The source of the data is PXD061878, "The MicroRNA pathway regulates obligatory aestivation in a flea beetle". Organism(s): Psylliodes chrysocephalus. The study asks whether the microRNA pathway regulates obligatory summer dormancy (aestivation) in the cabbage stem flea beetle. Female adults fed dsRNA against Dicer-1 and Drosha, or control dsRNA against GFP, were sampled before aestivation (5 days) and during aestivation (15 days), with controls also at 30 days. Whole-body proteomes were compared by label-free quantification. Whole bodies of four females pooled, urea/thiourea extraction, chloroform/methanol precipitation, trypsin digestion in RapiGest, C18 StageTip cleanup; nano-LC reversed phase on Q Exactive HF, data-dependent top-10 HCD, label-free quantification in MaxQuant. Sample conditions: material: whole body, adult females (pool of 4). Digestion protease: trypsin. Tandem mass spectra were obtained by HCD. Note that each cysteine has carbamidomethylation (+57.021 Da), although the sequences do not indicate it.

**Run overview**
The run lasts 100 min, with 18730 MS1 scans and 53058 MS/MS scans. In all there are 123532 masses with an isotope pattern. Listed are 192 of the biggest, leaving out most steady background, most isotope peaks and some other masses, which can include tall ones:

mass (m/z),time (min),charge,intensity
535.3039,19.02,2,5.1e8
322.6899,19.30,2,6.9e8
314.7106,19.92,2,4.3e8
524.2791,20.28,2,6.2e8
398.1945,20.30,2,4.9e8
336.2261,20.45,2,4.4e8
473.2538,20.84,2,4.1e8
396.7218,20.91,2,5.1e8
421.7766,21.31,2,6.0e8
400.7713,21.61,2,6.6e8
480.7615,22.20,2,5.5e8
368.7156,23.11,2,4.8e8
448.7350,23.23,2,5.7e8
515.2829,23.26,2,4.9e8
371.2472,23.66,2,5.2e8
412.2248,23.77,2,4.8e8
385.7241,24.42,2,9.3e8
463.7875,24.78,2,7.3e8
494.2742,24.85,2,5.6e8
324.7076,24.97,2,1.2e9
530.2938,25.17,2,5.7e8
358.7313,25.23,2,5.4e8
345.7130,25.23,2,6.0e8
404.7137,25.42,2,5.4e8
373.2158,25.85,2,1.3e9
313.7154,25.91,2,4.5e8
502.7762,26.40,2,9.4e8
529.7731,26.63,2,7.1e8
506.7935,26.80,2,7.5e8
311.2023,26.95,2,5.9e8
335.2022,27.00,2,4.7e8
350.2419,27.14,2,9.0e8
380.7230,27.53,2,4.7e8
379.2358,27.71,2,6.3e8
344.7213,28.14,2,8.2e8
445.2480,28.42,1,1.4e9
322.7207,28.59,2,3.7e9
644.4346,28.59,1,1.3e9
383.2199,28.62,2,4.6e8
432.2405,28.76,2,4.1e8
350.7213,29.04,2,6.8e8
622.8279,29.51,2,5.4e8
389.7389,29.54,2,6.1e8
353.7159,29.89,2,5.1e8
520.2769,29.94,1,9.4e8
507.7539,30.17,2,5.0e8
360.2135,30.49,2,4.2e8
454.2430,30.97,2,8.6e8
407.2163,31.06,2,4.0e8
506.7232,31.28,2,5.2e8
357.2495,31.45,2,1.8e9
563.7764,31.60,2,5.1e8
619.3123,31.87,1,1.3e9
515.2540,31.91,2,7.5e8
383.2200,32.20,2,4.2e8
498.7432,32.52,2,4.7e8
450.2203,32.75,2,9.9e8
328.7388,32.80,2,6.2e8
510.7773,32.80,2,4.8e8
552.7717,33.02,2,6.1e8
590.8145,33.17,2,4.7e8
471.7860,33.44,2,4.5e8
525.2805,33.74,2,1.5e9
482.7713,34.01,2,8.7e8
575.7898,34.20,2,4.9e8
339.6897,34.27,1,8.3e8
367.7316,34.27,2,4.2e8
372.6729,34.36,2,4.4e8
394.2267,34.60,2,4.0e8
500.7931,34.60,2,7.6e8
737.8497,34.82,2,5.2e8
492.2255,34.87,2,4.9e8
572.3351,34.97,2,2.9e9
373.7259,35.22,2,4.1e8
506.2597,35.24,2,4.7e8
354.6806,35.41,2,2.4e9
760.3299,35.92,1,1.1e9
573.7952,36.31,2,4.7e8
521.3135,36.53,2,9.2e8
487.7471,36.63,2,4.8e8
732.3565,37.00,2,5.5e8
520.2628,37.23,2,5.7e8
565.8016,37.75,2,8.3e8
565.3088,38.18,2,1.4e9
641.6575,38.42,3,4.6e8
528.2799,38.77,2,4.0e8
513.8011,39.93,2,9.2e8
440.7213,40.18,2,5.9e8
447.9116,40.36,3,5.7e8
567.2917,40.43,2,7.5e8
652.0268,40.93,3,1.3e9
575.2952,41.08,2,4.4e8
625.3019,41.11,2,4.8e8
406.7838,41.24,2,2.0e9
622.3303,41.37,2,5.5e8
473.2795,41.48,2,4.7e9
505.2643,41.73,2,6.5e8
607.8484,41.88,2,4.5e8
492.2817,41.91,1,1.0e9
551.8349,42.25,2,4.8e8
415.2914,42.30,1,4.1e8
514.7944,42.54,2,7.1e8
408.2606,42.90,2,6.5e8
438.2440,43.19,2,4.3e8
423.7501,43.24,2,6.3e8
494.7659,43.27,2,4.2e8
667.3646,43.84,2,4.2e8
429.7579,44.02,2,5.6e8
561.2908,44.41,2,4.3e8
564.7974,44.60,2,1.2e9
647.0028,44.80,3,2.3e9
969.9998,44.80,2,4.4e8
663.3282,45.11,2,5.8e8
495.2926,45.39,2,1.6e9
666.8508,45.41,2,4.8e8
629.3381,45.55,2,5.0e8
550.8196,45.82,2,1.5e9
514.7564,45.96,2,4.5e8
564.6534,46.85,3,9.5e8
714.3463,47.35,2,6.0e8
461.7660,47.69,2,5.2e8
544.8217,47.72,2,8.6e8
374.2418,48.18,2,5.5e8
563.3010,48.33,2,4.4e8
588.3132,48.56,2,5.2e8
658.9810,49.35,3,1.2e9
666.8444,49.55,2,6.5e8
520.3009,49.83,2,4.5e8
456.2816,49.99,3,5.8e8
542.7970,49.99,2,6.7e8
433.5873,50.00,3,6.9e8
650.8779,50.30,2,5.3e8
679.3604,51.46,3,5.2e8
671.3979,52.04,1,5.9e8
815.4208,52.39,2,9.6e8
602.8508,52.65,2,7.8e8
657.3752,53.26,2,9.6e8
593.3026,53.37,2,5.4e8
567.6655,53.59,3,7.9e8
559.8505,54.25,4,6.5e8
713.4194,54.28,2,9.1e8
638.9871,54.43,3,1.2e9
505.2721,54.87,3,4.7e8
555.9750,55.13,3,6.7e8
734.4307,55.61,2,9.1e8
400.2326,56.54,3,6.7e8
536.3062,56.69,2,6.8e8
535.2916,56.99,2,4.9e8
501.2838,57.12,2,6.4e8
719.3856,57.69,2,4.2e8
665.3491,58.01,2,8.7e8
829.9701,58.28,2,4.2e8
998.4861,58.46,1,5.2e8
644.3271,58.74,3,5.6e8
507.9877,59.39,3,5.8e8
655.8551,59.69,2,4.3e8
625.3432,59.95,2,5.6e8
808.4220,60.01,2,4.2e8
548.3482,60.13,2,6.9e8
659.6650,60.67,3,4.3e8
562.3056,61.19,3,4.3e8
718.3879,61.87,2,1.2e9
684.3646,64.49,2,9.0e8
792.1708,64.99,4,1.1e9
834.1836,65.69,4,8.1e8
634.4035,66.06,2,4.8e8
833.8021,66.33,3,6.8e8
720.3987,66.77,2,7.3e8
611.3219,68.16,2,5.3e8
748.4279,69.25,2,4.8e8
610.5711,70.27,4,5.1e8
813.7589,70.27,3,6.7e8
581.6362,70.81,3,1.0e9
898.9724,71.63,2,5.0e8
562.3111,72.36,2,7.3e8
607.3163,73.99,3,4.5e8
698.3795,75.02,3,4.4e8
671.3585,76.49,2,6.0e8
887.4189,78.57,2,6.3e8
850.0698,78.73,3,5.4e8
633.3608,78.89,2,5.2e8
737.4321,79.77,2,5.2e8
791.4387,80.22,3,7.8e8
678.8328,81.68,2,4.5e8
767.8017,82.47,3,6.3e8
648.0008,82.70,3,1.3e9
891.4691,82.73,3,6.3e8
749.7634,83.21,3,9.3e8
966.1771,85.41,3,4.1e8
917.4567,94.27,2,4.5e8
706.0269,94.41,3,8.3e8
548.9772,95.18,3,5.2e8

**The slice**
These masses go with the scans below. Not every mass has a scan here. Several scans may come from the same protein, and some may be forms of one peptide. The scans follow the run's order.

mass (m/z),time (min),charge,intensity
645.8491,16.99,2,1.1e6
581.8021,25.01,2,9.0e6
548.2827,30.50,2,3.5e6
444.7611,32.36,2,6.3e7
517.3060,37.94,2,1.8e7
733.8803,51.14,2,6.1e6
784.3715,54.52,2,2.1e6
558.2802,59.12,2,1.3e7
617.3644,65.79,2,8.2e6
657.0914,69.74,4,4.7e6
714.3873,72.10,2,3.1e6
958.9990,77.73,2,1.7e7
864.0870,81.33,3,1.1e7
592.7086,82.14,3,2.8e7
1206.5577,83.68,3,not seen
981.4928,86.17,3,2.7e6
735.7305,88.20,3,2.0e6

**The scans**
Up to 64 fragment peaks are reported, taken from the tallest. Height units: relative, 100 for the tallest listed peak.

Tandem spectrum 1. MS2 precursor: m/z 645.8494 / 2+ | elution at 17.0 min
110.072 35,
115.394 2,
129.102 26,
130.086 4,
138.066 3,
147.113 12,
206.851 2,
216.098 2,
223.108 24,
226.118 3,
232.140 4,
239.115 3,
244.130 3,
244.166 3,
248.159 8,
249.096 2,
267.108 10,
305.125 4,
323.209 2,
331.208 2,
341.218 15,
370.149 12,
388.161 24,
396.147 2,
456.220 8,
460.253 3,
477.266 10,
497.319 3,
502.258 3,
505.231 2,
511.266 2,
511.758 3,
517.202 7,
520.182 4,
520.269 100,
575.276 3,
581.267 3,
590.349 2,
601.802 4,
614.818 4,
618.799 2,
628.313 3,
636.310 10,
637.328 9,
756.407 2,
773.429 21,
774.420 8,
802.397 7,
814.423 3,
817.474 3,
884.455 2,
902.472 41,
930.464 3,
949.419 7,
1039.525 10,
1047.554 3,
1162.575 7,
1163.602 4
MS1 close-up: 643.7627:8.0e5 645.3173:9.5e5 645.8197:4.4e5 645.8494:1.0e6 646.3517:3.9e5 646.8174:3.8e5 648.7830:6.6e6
Fragment assignments: [(147.11, "y1 +K"), (248.16, "y2 +T"), (477.27, "y4 +TQ"), (590.35, "y5 +I"), (817.47, "y7 +NL"), (1047.55, "y9 +TE"), (1162.58, "y10 +D"), (244.13, "b2 +KD"), (814.42, "b7"), (129.10, "y1-H2O"), (130.09, "y1-NH3"), (226.12, "b2-H2O"), (637.33, "precursor-NH3(2+)")]
Proposed peptide: KDTENLITQTK [90%]
Probably co-isolated: SYHEEFRPPK (2+, m/z 645.32): y2 244.17, y3 341.22, b3 388.16, y4 497.32, b4 517.20, y6 773.43, y7 902.47, y8 1039.53

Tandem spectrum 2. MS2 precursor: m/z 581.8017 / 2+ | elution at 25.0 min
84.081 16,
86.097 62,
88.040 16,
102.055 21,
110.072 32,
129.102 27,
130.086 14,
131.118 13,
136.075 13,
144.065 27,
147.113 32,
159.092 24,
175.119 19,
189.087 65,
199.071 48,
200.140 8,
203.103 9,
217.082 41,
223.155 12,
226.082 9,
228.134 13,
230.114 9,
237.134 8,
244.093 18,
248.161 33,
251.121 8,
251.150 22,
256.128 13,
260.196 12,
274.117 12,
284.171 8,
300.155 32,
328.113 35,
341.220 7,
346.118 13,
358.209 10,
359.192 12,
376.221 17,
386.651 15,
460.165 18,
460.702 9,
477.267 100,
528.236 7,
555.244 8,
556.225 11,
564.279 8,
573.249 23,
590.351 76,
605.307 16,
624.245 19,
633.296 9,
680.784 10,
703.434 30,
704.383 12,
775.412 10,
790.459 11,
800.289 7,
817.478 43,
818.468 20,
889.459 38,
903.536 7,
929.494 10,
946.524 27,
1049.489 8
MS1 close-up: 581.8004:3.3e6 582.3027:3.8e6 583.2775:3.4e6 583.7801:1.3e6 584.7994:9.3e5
Against scan 1, the neutral mass is about 128.10 Da lighter. The peaks in common include scan 1's y1, y2, y4, y5 and y7.
Fragment assignments: [(147.11, "y1 +K"), (248.16, "y2 +T"), (376.22, "y3 +Q"), (477.27, "y4 +T"), (590.35, "y5 +I"), (703.43, "y6 +L"), (817.48, "y7 +N"), (946.52, "y8 +E"), (217.08, "b2 +DT"), (460.17, "b4 +EN"), (573.25, "b5 +L"), (129.10, "y1-H2O"), (130.09, "y1-NH3"), (358.21, "y3-H2O"), (359.19, "y3-NH3"), (929.49, "y8-NH3"), (199.07, "b2-H2O"), (328.11, "b3-H2O"), (555.24, "b5-H2O"), (556.23, "b5-NH3"), (88.04, "a1"), (189.09, "a2"), (200.14, "internal NL-CO"), (226.08, "internal EN-H2O"), (228.13, "internal NL"), (230.11, "internal TQ"), (244.09, "internal EN"), (341.22, "internal NLI"), (84.08, "immonium K-NH3"), (86.10, "immonium L/I"), (102.06, "immonium E")]
Proposed peptide: DTENLITQTK [99%]
Probably co-isolated: ICNAVMVAER (2+, m/z 581.79): y1 175.12, y5 605.31, y7 775.41, y8 889.46, y9 1049.49

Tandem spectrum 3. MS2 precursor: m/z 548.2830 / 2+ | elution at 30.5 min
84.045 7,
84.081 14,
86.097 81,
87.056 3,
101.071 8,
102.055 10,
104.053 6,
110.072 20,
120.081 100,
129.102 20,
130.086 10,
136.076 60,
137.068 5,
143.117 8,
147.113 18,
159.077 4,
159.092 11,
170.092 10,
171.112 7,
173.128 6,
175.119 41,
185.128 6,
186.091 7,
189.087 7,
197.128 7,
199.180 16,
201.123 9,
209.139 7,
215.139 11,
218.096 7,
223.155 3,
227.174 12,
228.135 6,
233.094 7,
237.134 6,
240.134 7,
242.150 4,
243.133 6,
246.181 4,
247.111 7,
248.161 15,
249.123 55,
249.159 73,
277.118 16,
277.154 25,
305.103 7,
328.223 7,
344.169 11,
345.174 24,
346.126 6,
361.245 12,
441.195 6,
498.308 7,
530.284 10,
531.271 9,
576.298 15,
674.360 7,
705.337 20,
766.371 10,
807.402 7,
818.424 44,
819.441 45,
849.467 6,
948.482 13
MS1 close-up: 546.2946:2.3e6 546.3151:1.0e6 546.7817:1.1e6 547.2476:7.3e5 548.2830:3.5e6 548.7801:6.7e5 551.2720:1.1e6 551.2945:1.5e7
Fragment assignments: [(147.11, "y1 +K"), (248.16, "y2 +T"), (361.25, "y3 +I"), (819.44, "y7"), (948.48, "y8 +E"), (277.12, "b2 +FE"), (129.10, "y1-H2O"), (130.09, "y1-NH3"), (249.12, "a2"), (328.22, "internal TLI"), (346.13, "internal DET"), (84.05, "immonium E-H2O"), (84.08, "immonium K-NH3"), (86.10, "immonium L/I"), (102.06, "immonium E"), (120.08, "immonium F")]
Proposed peptide: FEDETLITK [99%]

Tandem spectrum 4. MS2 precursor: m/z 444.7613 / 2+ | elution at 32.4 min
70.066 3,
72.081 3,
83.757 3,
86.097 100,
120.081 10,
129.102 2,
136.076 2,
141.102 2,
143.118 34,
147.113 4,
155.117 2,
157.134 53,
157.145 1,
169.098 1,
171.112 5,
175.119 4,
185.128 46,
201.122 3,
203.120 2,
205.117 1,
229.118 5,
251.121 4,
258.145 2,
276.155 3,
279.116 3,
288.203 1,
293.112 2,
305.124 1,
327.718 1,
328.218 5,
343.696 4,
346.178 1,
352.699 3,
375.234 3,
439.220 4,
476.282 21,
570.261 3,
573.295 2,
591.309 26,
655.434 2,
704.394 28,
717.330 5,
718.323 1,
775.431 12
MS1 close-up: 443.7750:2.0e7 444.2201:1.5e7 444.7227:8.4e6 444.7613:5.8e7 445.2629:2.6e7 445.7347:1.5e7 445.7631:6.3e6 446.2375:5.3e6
Fragment assignments: [(175.12, "y1 +R"), (288.20, "y2 +L"), (375.23, "y3 +S"), (476.28, "y4 +T"), (591.31, "y5 +D"), (704.39, "y6 +L"), (352.70, "y6(2+)"), (775.43, "y7 +A"), (185.13, "b2 +LA"), (573.30, "y5-H2O"), (343.70, "y6-H2O(2+)"), (157.13, "a2"), (201.12, "internal SL"), (229.12, "internal LD"), (86.10, "immonium L/I")]
Proposed peptide: LALDTSLR [99%]

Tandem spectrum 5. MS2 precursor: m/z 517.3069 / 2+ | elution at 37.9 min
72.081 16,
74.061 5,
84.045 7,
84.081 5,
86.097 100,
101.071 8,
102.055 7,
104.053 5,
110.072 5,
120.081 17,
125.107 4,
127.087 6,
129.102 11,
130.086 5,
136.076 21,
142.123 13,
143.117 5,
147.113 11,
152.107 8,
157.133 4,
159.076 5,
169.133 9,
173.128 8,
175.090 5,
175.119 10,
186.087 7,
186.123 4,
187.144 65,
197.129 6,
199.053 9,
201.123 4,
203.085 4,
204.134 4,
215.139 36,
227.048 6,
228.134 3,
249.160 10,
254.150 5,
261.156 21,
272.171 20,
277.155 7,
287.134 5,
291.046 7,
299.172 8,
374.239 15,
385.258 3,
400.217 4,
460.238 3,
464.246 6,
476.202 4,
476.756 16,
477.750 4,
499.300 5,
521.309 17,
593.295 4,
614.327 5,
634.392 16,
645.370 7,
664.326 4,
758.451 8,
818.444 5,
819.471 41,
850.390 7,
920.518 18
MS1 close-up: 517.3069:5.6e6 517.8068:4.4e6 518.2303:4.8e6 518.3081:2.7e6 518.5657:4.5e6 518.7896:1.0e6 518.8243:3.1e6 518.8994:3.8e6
Fragment assignments: [(147.11, "y1 +K"), (204.13, "y2 +G"), (261.16, "y3 +G"), (374.24, "y4 +L"), (521.31, "y5 +F"), (634.39, "y6 +L"), (819.47, "y8 +GQ"), (920.52, "y9 +T"), (215.14, "b2 +LT"), (400.22, "b4 +GQ"), (129.10, "y1-H2O"), (130.09, "y1-NH3"), (186.12, "y2-H2O"), (197.13, "b2-H2O"), (254.15, "b3-H2O"), (187.14, "a2"), (159.08, "internal TG"), (186.09, "internal GQ"), (228.13, "internal LGG"), (287.13, "internal TGQ"), (299.17, "internal GQL"), (74.06, "immonium T"), (84.05, "immonium Q-NH3"), (84.08, "immonium K-NH3"), (86.10, "immonium L/I"), (101.07, "immonium Q"), (120.08, "immonium F")]
Proposed peptide: LTGQLFLGGK [99%]

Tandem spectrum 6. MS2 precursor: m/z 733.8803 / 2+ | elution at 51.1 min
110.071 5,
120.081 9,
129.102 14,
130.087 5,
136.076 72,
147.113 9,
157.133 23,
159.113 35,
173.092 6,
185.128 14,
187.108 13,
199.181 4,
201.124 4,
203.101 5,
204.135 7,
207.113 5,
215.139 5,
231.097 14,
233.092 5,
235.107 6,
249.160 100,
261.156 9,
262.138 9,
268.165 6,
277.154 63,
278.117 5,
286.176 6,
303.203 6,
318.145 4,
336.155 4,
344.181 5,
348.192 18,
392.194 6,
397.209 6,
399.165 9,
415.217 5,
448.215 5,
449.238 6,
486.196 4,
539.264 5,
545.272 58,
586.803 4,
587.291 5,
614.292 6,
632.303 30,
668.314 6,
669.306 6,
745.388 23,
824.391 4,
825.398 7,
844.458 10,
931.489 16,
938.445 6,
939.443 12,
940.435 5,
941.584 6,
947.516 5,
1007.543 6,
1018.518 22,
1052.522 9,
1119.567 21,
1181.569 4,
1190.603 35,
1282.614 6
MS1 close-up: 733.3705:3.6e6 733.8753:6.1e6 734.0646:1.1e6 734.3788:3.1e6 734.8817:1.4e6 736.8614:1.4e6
Fragment assignments: [(147.11, "y1 +K"), (262.14, "y2 +D"), (448.22, "y3 +W"), (545.27, "y4 +P"), (632.30, "y5 +S"), (745.39, "y6 +L"), (844.46, "y7 +V"), (931.49, "y8 +S"), (1018.52, "y9 +S"), (1119.57, "y10 +T"), (1190.60, "y11 +A"), (277.15, "b2 +LY"), (348.19, "b3 +A"), (449.24, "b4 +T"), (129.10, "y1-H2O"), (130.09, "y1-NH3"), (614.29, "y5-H2O"), (586.80, "y11-H2O(2+)"), (587.29, "y11-NH3(2+)"), (249.16, "a2"), (159.11, "internal SV-CO"), (173.09, "internal AT"), (187.11, "internal SV"), (201.12, "internal LS"), (207.11, "internal YA-CO"), (235.11, "internal YA"), (318.15, "internal YAT-H2O"), (336.16, "internal YAT"), (399.17, "internal PWD"), (486.20, "internal SPWD"), (136.08, "immonium Y")]
Proposed peptide: LYATSSVLSPWDK [99%]

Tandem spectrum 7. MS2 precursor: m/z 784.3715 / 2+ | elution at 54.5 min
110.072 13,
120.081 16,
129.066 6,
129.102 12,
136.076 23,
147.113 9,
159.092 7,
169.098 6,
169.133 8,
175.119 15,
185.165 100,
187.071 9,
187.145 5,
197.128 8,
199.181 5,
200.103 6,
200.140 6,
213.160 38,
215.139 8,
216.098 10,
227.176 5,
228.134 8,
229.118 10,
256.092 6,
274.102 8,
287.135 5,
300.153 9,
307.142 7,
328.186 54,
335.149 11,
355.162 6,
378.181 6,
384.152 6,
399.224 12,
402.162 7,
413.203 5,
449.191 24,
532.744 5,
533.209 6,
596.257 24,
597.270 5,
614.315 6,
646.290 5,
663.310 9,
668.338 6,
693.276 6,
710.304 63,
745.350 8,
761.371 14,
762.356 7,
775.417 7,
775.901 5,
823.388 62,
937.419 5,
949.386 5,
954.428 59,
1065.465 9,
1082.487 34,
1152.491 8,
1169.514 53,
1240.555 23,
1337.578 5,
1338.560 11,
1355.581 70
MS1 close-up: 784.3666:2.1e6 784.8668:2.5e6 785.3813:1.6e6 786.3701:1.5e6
Fragment assignments: [(175.12, "y1 +R"), (335.15, "y2 +C"), (449.19, "y3 +N"), (596.26, "y4 +F"), (710.30, "y5 +N"), (823.39, "y6 +L"), (954.43, "y7 +M"), (1082.49, "y8 +Q"), (1169.51, "y9 +S"), (1240.56, "y10 +A"), (1355.58, "y11 +D"), (213.16, "b2 +VI"), (328.19, "b3 +D"), (399.22, "b4 +A"), (614.32, "b6 +SQ"), (745.35, "b7 +M"), (693.28, "y5-NH3"), (1065.47, "y8-NH3"), (1152.49, "y9-NH3"), (1337.58, "y11-H2O"), (1338.56, "y11-NH3"), (185.17, "a2"), (187.07, "internal DA"), (200.14, "internal LN-CO"), (216.10, "internal SQ"), (228.13, "internal LN"), (229.12, "internal ID"), (256.09, "internal DAS-H2O"), (274.10, "internal DAS"), (287.14, "internal ASQ"), (300.15, "internal IDA"), (402.16, "internal DASQ"), (120.08, "immonium F")]
Proposed peptide: VIDASQMLNFNCR [99%]

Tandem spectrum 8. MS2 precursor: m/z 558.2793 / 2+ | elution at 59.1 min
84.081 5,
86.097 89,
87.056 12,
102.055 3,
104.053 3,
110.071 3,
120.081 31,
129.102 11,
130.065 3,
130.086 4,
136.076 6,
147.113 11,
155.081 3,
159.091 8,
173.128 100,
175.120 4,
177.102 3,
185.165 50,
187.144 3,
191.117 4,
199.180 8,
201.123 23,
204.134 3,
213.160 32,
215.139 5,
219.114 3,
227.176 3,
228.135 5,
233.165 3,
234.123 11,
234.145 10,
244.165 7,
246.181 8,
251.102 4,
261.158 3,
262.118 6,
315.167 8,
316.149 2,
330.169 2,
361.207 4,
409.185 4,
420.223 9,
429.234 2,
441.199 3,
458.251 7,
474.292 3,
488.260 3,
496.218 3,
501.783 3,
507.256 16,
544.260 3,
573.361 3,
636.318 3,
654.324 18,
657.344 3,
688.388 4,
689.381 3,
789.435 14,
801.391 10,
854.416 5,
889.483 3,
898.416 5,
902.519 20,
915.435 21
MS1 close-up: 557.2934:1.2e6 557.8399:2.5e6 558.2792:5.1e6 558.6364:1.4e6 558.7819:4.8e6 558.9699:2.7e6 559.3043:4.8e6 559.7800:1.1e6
Fragment assignments: [(147.11, "y1 +K"), (234.15, "y2 +S"), (420.22, "y3 +W"), (507.26, "y4 +S"), (654.32, "y5 +F"), (801.39, "y6 +F"), (915.44, "y7 +N"), (201.12, "b2 +SL"), (315.17, "b3 +N"), (129.10, "y1-H2O"), (130.09, "y1-NH3"), (636.32, "y5-H2O"), (898.42, "y7-NH3"), (173.13, "a2"), (228.14, "internal LN"), (234.12, "internal NF-CO"), (262.12, "internal NF"), (409.19, "internal NFF"), (496.22, "internal NFFS"), (84.08, "immonium K-NH3"), (86.10, "immonium L/I"), (87.06, "immonium N"), (120.08, "immonium F"), (159.09, "immonium W")]
Proposed peptide: SLNFFSWSK [99%]
Probably co-isolated: IVITDVLDVK (2+, m/z 557.84): b2 213.16, y2 246.18, y3 361.21, y4 474.29, y5 573.36, y6 688.39, y7 789.44, y8 902.52

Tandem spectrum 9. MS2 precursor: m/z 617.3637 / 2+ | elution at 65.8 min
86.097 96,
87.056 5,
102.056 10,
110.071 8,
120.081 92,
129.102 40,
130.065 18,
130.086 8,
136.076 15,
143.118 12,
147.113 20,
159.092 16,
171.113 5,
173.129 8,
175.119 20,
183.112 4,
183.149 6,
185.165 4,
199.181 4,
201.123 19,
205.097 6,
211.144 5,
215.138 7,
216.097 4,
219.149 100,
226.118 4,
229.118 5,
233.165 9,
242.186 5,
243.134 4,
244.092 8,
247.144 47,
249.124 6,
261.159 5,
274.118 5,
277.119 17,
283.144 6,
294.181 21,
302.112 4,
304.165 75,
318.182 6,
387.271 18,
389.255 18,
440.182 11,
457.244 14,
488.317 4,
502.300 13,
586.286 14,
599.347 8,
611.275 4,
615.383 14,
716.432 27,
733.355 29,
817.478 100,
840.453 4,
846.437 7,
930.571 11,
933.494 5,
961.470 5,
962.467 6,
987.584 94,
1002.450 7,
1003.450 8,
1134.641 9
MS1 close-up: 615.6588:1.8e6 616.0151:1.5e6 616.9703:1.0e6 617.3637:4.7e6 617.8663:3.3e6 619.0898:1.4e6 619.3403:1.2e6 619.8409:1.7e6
Fragment assignments: [(175.12, "y1 +R"), (387.27, "y3 +IV"), (502.30, "y4 +D"), (615.38, "y5 +L"), (716.43, "y6 +T"), (817.48, "y7 +T"), (930.57, "y8 +I"), (987.58, "y9 +G"), (1134.64, "y10 +F"), (247.14, "b2 +VF"), (304.17, "b3 +G"), (219.15, "a2"), (143.12, "internal GI-CO"), (171.11, "internal GI"), (201.12, "internal LD-CO"), (205.10, "internal FG"), (215.14, "internal IT"), (229.12, "internal LD"), (318.18, "internal FGI"), (86.10, "immonium L/I"), (120.08, "immonium F")]
Proposed peptide: VFGITTLDIVR [99%]

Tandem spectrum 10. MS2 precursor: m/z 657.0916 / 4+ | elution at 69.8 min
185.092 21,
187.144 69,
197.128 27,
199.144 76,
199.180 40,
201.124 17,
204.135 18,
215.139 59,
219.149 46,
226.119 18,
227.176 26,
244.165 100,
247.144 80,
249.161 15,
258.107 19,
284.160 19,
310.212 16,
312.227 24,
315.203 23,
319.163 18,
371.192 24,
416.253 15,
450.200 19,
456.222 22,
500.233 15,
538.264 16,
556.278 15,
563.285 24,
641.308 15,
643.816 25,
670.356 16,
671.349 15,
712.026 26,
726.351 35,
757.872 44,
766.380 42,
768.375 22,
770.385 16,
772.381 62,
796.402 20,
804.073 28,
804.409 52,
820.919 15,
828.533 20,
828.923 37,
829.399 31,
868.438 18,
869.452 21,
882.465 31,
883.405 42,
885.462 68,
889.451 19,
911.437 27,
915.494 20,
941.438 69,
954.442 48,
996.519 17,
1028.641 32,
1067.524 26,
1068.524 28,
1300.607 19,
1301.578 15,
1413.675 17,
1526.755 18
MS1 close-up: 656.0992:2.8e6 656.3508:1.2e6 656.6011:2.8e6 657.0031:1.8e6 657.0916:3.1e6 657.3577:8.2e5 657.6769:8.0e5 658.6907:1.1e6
Fragment assignments: [(315.20, "y3 +PAK"), (416.25, "y4 +T"), (882.47, "y8"), (770.39, "y15(2+)"), (820.92, "y16(2+) +T"), (889.45, "y17(2+) +H"), (1067.52, "y20(2+) +DLQ"), (712.03, "y20(3+)"), (766.38, "y21(3+) +Y"), (804.07, "y22(3+) +L"), (215.14, "b2 +LT"), (201.12, "y2-NH3"), (197.13, "b2-H2O"), (310.21, "b3-H2O"), (1068.52, "b9-NH3"), (187.14, "a2"), (258.11, "internal AAD"), (371.19, "internal AADL"), (804.41, "y22(3+) 13C")]
Proposed peptide: LTLYDLQHTMGVAADLSHIETPAK via the M+1 peak [90%]

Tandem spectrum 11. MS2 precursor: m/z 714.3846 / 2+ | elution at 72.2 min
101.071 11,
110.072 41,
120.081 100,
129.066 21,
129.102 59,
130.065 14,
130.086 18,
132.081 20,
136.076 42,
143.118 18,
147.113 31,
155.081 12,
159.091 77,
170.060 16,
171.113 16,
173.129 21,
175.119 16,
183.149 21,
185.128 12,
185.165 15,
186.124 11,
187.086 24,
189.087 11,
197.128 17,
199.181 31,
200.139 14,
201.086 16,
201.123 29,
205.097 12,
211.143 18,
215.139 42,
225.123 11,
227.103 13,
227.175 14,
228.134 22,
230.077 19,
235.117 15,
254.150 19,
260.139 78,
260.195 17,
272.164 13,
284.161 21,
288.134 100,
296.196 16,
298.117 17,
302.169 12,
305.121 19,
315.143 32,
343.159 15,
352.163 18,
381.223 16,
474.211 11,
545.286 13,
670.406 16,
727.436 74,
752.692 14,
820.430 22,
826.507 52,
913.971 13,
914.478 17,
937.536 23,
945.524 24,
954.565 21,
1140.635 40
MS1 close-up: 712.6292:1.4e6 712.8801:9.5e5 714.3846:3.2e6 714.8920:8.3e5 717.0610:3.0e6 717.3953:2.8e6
Fragment assignments: [(147.11, "y1 +K"), (260.20, "y2 +I"), (670.41, "y6"), (727.44, "y7 +G"), (826.51, "y8 +V"), (954.57, "y9 +Q"), (1140.64, "y10 +W"), (288.13, "b2 +TW"), (474.21, "b3 +W"), (129.10, "y1-H2O"), (130.09, "y1-NH3"), (937.54, "y9-NH3"), (260.14, "a2"), (254.15, "internal VGP"), (101.07, "immonium Q"), (159.09, "immonium W")]
Proposed peptide: TWWQVGPLAEIK [99%]

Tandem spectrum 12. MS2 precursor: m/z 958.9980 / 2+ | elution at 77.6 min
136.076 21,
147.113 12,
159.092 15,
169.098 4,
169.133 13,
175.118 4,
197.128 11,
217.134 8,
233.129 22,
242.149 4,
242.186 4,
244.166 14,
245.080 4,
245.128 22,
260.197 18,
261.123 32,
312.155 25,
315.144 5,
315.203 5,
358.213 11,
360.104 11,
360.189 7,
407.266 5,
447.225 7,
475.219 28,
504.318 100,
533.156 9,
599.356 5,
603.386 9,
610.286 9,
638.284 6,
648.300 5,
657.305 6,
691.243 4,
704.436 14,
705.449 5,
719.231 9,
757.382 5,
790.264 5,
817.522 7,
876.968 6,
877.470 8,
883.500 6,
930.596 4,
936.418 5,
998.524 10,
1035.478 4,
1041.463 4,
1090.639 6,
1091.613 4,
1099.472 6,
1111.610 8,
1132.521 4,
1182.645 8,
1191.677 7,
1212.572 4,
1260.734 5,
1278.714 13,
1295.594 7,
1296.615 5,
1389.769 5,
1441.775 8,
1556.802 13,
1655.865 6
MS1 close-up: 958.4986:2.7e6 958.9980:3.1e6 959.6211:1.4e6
Fragment assignments: [(147.11, "y1 +K"), (260.20, "y2 +I"), (407.27, "y3 +F"), (504.32, "y4 +P"), (603.39, "y5 +V"), (704.44, "y6 +T"), (817.52, "y7 +I"), (930.60, "y8 +L"), (1090.64, "y9 +C"), (1191.68, "y10 +T"), (1278.71, "y11 +S"), (1441.78, "y12 +Y"), (1556.80, "y13 +D"), (1655.87, "y14 +V"), (876.97, "y15(2+) +P"), (261.12, "b2 +YP"), (360.19, "b3 +V"), (475.22, "b4 +D"), (638.28, "b5 +Y"), (1099.47, "b9"), (1212.57, "b10 +I"), (242.19, "y2-H2O"), (1295.59, "b11-H2O"), (233.13, "a2"), (447.23, "a4"), (610.29, "a5"), (169.13, "internal PV-CO"), (197.13, "internal PV"), (217.13, "internal PF-CO"), (245.13, "internal PF"), (312.16, "internal PVD"), (358.21, "internal PFI"), (136.08, "immonium Y"), (877.47, "y15(2+) 13C")]
Proposed peptide: YPVDYSTCLITVPFIK via the M+1 peak [99%]

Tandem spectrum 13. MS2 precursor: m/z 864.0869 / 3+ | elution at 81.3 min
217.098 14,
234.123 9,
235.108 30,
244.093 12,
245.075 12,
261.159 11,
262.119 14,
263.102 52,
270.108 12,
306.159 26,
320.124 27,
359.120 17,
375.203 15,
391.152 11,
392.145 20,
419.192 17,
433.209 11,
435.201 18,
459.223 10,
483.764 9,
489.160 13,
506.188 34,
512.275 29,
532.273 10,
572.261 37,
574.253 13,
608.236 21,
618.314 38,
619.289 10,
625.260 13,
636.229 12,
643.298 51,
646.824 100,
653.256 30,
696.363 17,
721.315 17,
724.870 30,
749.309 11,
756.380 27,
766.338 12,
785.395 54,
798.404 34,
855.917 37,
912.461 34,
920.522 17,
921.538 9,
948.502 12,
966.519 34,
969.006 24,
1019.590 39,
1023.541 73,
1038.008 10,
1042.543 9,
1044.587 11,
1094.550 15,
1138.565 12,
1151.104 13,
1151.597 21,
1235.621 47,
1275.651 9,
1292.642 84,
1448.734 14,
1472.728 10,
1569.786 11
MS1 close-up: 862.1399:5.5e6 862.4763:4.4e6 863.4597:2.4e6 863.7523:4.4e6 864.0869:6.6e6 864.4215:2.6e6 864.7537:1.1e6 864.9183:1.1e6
Fragment assignments: [(306.16, "y2 +MR"), (435.20, "y3 +E"), (572.26, "y4 +H"), (643.30, "y5 +A"), (756.38, "y6 +L"), (966.52, "y8 +PL"), (483.76, "y8(2+)"), (1023.54, "y9 +G"), (512.28, "y9(2+)"), (1138.57, "y10 +D"), (1235.62, "y11 +P"), (618.31, "y11(2+)"), (1292.64, "y12 +G"), (646.82, "y12(2+)"), (696.36, "y13(2+) +V"), (1448.73, "y14 +G"), (724.87, "y14(2+)"), (798.40, "y15(2+) +F"), (855.92, "y16(2+) +D"), (912.46, "y17(2+) +I"), (969.01, "y18(2+) +L"), (1042.54, "y19(2+) +F"), (263.10, "b2 +FD"), (392.15, "b3 +E"), (506.19, "b4 +N"), (653.26, "b5 +F"), (766.34, "b6 +L"), (948.50, "y8-H2O"), (489.16, "b4-NH3"), (636.23, "b5-NH3"), (749.31, "b6-NH3"), (235.11, "a2"), (625.26, "a5"), (234.12, "internal NF-CO"), (244.09, "internal EN"), (245.08, "internal DE"), (261.16, "internal FL"), (262.12, "internal NF"), (270.11, "internal GPD"), (320.12, "internal DFG"), (359.12, "internal DEN"), (375.20, "internal NFL"), (419.19, "internal DFGV"), (433.21, "internal IDFG")]
Proposed peptide: FDENFLIDFGVGPDGPLLAHEMR via the M+1 peak [99%]

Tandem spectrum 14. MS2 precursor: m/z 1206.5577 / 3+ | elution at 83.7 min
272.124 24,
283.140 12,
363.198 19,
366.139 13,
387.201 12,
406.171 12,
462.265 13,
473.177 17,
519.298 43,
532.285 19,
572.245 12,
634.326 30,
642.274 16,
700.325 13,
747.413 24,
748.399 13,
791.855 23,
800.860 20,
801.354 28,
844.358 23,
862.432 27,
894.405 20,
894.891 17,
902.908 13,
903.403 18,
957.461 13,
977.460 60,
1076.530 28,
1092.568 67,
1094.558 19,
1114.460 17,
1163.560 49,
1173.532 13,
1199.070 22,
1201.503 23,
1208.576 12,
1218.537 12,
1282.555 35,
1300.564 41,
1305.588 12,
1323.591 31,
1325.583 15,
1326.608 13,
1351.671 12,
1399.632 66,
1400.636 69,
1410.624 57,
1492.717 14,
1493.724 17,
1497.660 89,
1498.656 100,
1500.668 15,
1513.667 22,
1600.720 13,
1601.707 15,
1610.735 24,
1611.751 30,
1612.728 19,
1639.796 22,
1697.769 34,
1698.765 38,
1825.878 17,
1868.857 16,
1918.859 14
Fragment assignments: [(519.30, "y4"), (634.33, "y5 +D"), (747.41, "y6 +L"), (862.43, "y7 +D"), (977.46, "y8 +D"), (1076.53, "y9 +V"), (1163.56, "y10 +S"), (1323.59, "y11 +C"), (1410.62, "y12 +S"), (1497.66, "y13 +S"), (1610.74, "y14 +L"), (1697.77, "y15 +S"), (272.12, "b3 +DGV"), (1114.46, "b10"), (1201.50, "b11 +S"), (1300.56, "b12 +V"), (1399.63, "b13 +V"), (700.33, "b13(2+)"), (1513.67, "b14 +N"), (1600.72, "b15 +S"), (800.86, "b15(2+)"), (902.91, "b17(2+) +FG"), (1305.59, "y11-H2O"), (1199.07, "y22-NH3(2+)"), (1282.56, "b12-H2O"), (642.27, "b12-NH3(2+)"), (791.86, "b15-H2O(2+)"), (894.41, "b17-NH3(2+)"), (406.17, "internal NSFG"), (903.40, "b17(2+) 13C"), (1400.64, "b13 13C"), (1498.66, "y13 13C"), (1611.75, "y14 13C"), (1698.77, "y15 13C")]
Proposed peptide: DGVLTMDHMNSVVNSFGLSLSSCSVDDLDCIVK via the M+3 peak [99%]

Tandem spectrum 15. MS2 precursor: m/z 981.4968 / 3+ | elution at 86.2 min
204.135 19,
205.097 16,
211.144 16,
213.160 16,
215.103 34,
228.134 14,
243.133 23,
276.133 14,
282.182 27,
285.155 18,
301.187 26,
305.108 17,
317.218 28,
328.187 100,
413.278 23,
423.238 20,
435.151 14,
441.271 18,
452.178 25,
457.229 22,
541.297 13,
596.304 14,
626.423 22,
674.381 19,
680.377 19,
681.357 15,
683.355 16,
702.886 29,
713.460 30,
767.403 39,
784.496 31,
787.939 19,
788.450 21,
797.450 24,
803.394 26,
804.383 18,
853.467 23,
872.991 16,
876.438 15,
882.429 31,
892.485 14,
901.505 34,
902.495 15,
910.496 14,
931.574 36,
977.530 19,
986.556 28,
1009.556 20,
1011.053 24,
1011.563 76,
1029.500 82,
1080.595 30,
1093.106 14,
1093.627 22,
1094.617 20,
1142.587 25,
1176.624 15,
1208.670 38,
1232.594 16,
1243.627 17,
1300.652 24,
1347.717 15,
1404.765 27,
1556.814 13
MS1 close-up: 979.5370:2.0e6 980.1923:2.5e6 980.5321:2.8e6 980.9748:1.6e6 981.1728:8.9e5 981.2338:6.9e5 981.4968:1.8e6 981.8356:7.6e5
Fragment assignments: [(204.14, "y2 +GK"), (317.22, "y3 +L"), (626.42, "y6 +PLV"), (713.46, "y7 +S"), (784.50, "y8 +A"), (931.57, "y9 +F"), (1094.62, "y10 +Y"), (1208.67, "y11 +N"), (215.10, "b2 +DV"), (328.19, "b3 +I"), (457.23, "b4 +E"), (804.38, "b7 +PSY"), (1142.59, "y21-NH3(2+)"), (285.16, "internal GIN")]
Proposed peptide: DVIEPSYVQSDVACGINYFASPLVLGK via the M+1 peak [90%]

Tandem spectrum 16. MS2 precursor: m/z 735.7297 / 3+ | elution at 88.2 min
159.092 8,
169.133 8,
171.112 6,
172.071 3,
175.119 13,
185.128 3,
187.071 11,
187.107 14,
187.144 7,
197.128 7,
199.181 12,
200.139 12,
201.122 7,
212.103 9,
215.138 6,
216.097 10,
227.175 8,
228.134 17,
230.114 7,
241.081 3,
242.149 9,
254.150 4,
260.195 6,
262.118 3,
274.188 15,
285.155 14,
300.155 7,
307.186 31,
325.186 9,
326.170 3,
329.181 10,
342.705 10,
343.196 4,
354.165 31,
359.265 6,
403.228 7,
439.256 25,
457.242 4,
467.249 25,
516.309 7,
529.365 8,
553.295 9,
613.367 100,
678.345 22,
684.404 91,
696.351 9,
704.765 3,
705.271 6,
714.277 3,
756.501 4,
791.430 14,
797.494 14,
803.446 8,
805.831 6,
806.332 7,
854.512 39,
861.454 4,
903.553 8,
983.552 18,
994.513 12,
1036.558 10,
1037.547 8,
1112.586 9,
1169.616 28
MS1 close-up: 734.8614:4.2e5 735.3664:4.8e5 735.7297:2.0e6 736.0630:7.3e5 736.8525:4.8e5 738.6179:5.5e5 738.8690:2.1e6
Fragment assignments: [(175.12, "y1 +R"), (274.19, "y2 +V"), (403.23, "y3 +E"), (516.31, "y4 +L"), (613.37, "y5 +P"), (307.19, "y5(2+)"), (684.40, "y6 +A"), (342.71, "y6(2+)"), (797.49, "y7 +I"), (854.51, "y8 +G"), (983.55, "y9 +E"), (1112.59, "y10 +E"), (1169.62, "y11 +G"), (241.08, "b2 +[Gln->pyro-Glu]-QE"), (354.17, "b3 +L"), (467.25, "b4 +I"), (696.35, "b6 +QT"), (1036.56, "b9 +INL"), (861.45, "y16-NH3(2+)"), (678.35, "b6-H2O"), (791.43, "b7-H2O"), (326.17, "a3"), (439.26, "a4"), (171.11, "internal LG"), (185.13, "internal IA"), (187.07, "internal GE"), (187.14, "internal TI-CO"), (197.13, "internal TI-H2O"), (199.18, "internal LI-CO"), (200.14, "internal IN-CO"), (212.10, "internal QT-H2O"), (215.14, "internal TI"), (227.18, "internal LI"), (228.13, "internal IN"), (230.11, "internal QT"), (242.15, "internal IQ"), (285.16, "internal NLG"), (300.16, "internal LGE"), (325.19, "internal IQT-H2O"), (329.18, "internal TIN"), (343.20, "internal IQT"), (457.24, "internal QTIN")]
Proposed peptide: [Gln->pyro-Glu]-QELIQTINLGEEGIAPLEVR [99%]

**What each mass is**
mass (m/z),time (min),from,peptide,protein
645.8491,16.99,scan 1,KDTENLITQTK,Uncharacterized protein (A0A9P0CRH9)
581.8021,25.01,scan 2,DTENLITQTK,Uncharacterized protein (A0A9P0CRH9)
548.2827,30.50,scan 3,FEDETLITK,alpha-glucosidase (A0A9P0GIR8)
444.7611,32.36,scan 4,LALDTSLR,Uncharacterized protein (A0A9P0CRH9)
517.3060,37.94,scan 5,LTGQLFLGGK,Methanethiol oxidase (A0A9P0CVX5)
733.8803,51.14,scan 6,LYATSSVLSPWDK,Methanethiol oxidase (A0A9P0CVX5)
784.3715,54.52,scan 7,VIDASQMLNFNCR,Methanethiol oxidase (A0A9P0CVX5)
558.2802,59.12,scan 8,SLNFFSWSK,Methanethiol oxidase (A0A9P0CVX5)
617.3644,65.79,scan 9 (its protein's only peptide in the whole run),VFGITTLDIVR,"Malate dehydrogenase, mitochondrial (A0A9P0D411) (rests on one peptide)"
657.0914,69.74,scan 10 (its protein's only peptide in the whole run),LTLYDLQHTMGVAADLSHIETPAK via the M+1 peak,"Malate dehydrogenase, mitochondrial (A0A9P0D411) (rests on one peptide)"
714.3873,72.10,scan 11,TWWQVGPLAEIK,alpha-glucosidase (A0A9P0GIR8)
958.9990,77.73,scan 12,YPVDYSTCLITVPFIK via the M+1 peak,Uncharacterized protein (A0A9P0CRH9)
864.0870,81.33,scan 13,FDENFLIDFGVGPDGPLLAHEMR via the M+1 peak,Methanethiol oxidase (A0A9P0CVX5)
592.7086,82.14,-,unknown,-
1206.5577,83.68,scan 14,DGVLTMDHMNSVVNSFGLSLSSCSVDDLDCIVK via the M+3 peak,Uncharacterized protein (A0A9P0CRH9)
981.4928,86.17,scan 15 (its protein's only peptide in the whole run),DVIEPSYVQSDVACGINYFASPLVLGK via the M+1 peak,"Malate dehydrogenase, mitochondrial (A0A9P0D411) (rests on one peptide)"
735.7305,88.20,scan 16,[Gln->pyro-Glu]-QELIQTINLGEEGIAPLEVR,Methanethiol oxidase (A0A9P0CVX5)

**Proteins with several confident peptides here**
- Scans 1, 2, 4, 12 and 14: 5 peptides of Uncharacterized protein (PSYICH_LOCUS3577, A0A9P0CRH9). These scans cover residues 41-51, 104-119, 131-138 and 146-178 of its 288 residues.
- Scans 3 and 11: 2 peptides of alpha-glucosidase (PSYICH_LOCUS11555, A0A9P0GIR8). These scans cover residues 149-160 and 321-329 of its 505 residues.
- Scans 5, 6, 7, 8, 13 and 16: 6 peptides of Methanethiol oxidase (PSYICH_LOCUS7203, A0A9P0CVX5). These scans cover residues 122-134, 228-256, 347-356, 401-413 and 440-462 of its 477 residues.
- Scans 9, 10 and 15: 3 peptides of Malate dehydrogenase, mitochondrial (PSYICH_LOCUS11375, A0A9P0D411). These scans cover residues 61-84, 174-184 and 336-362 of its 402 residues.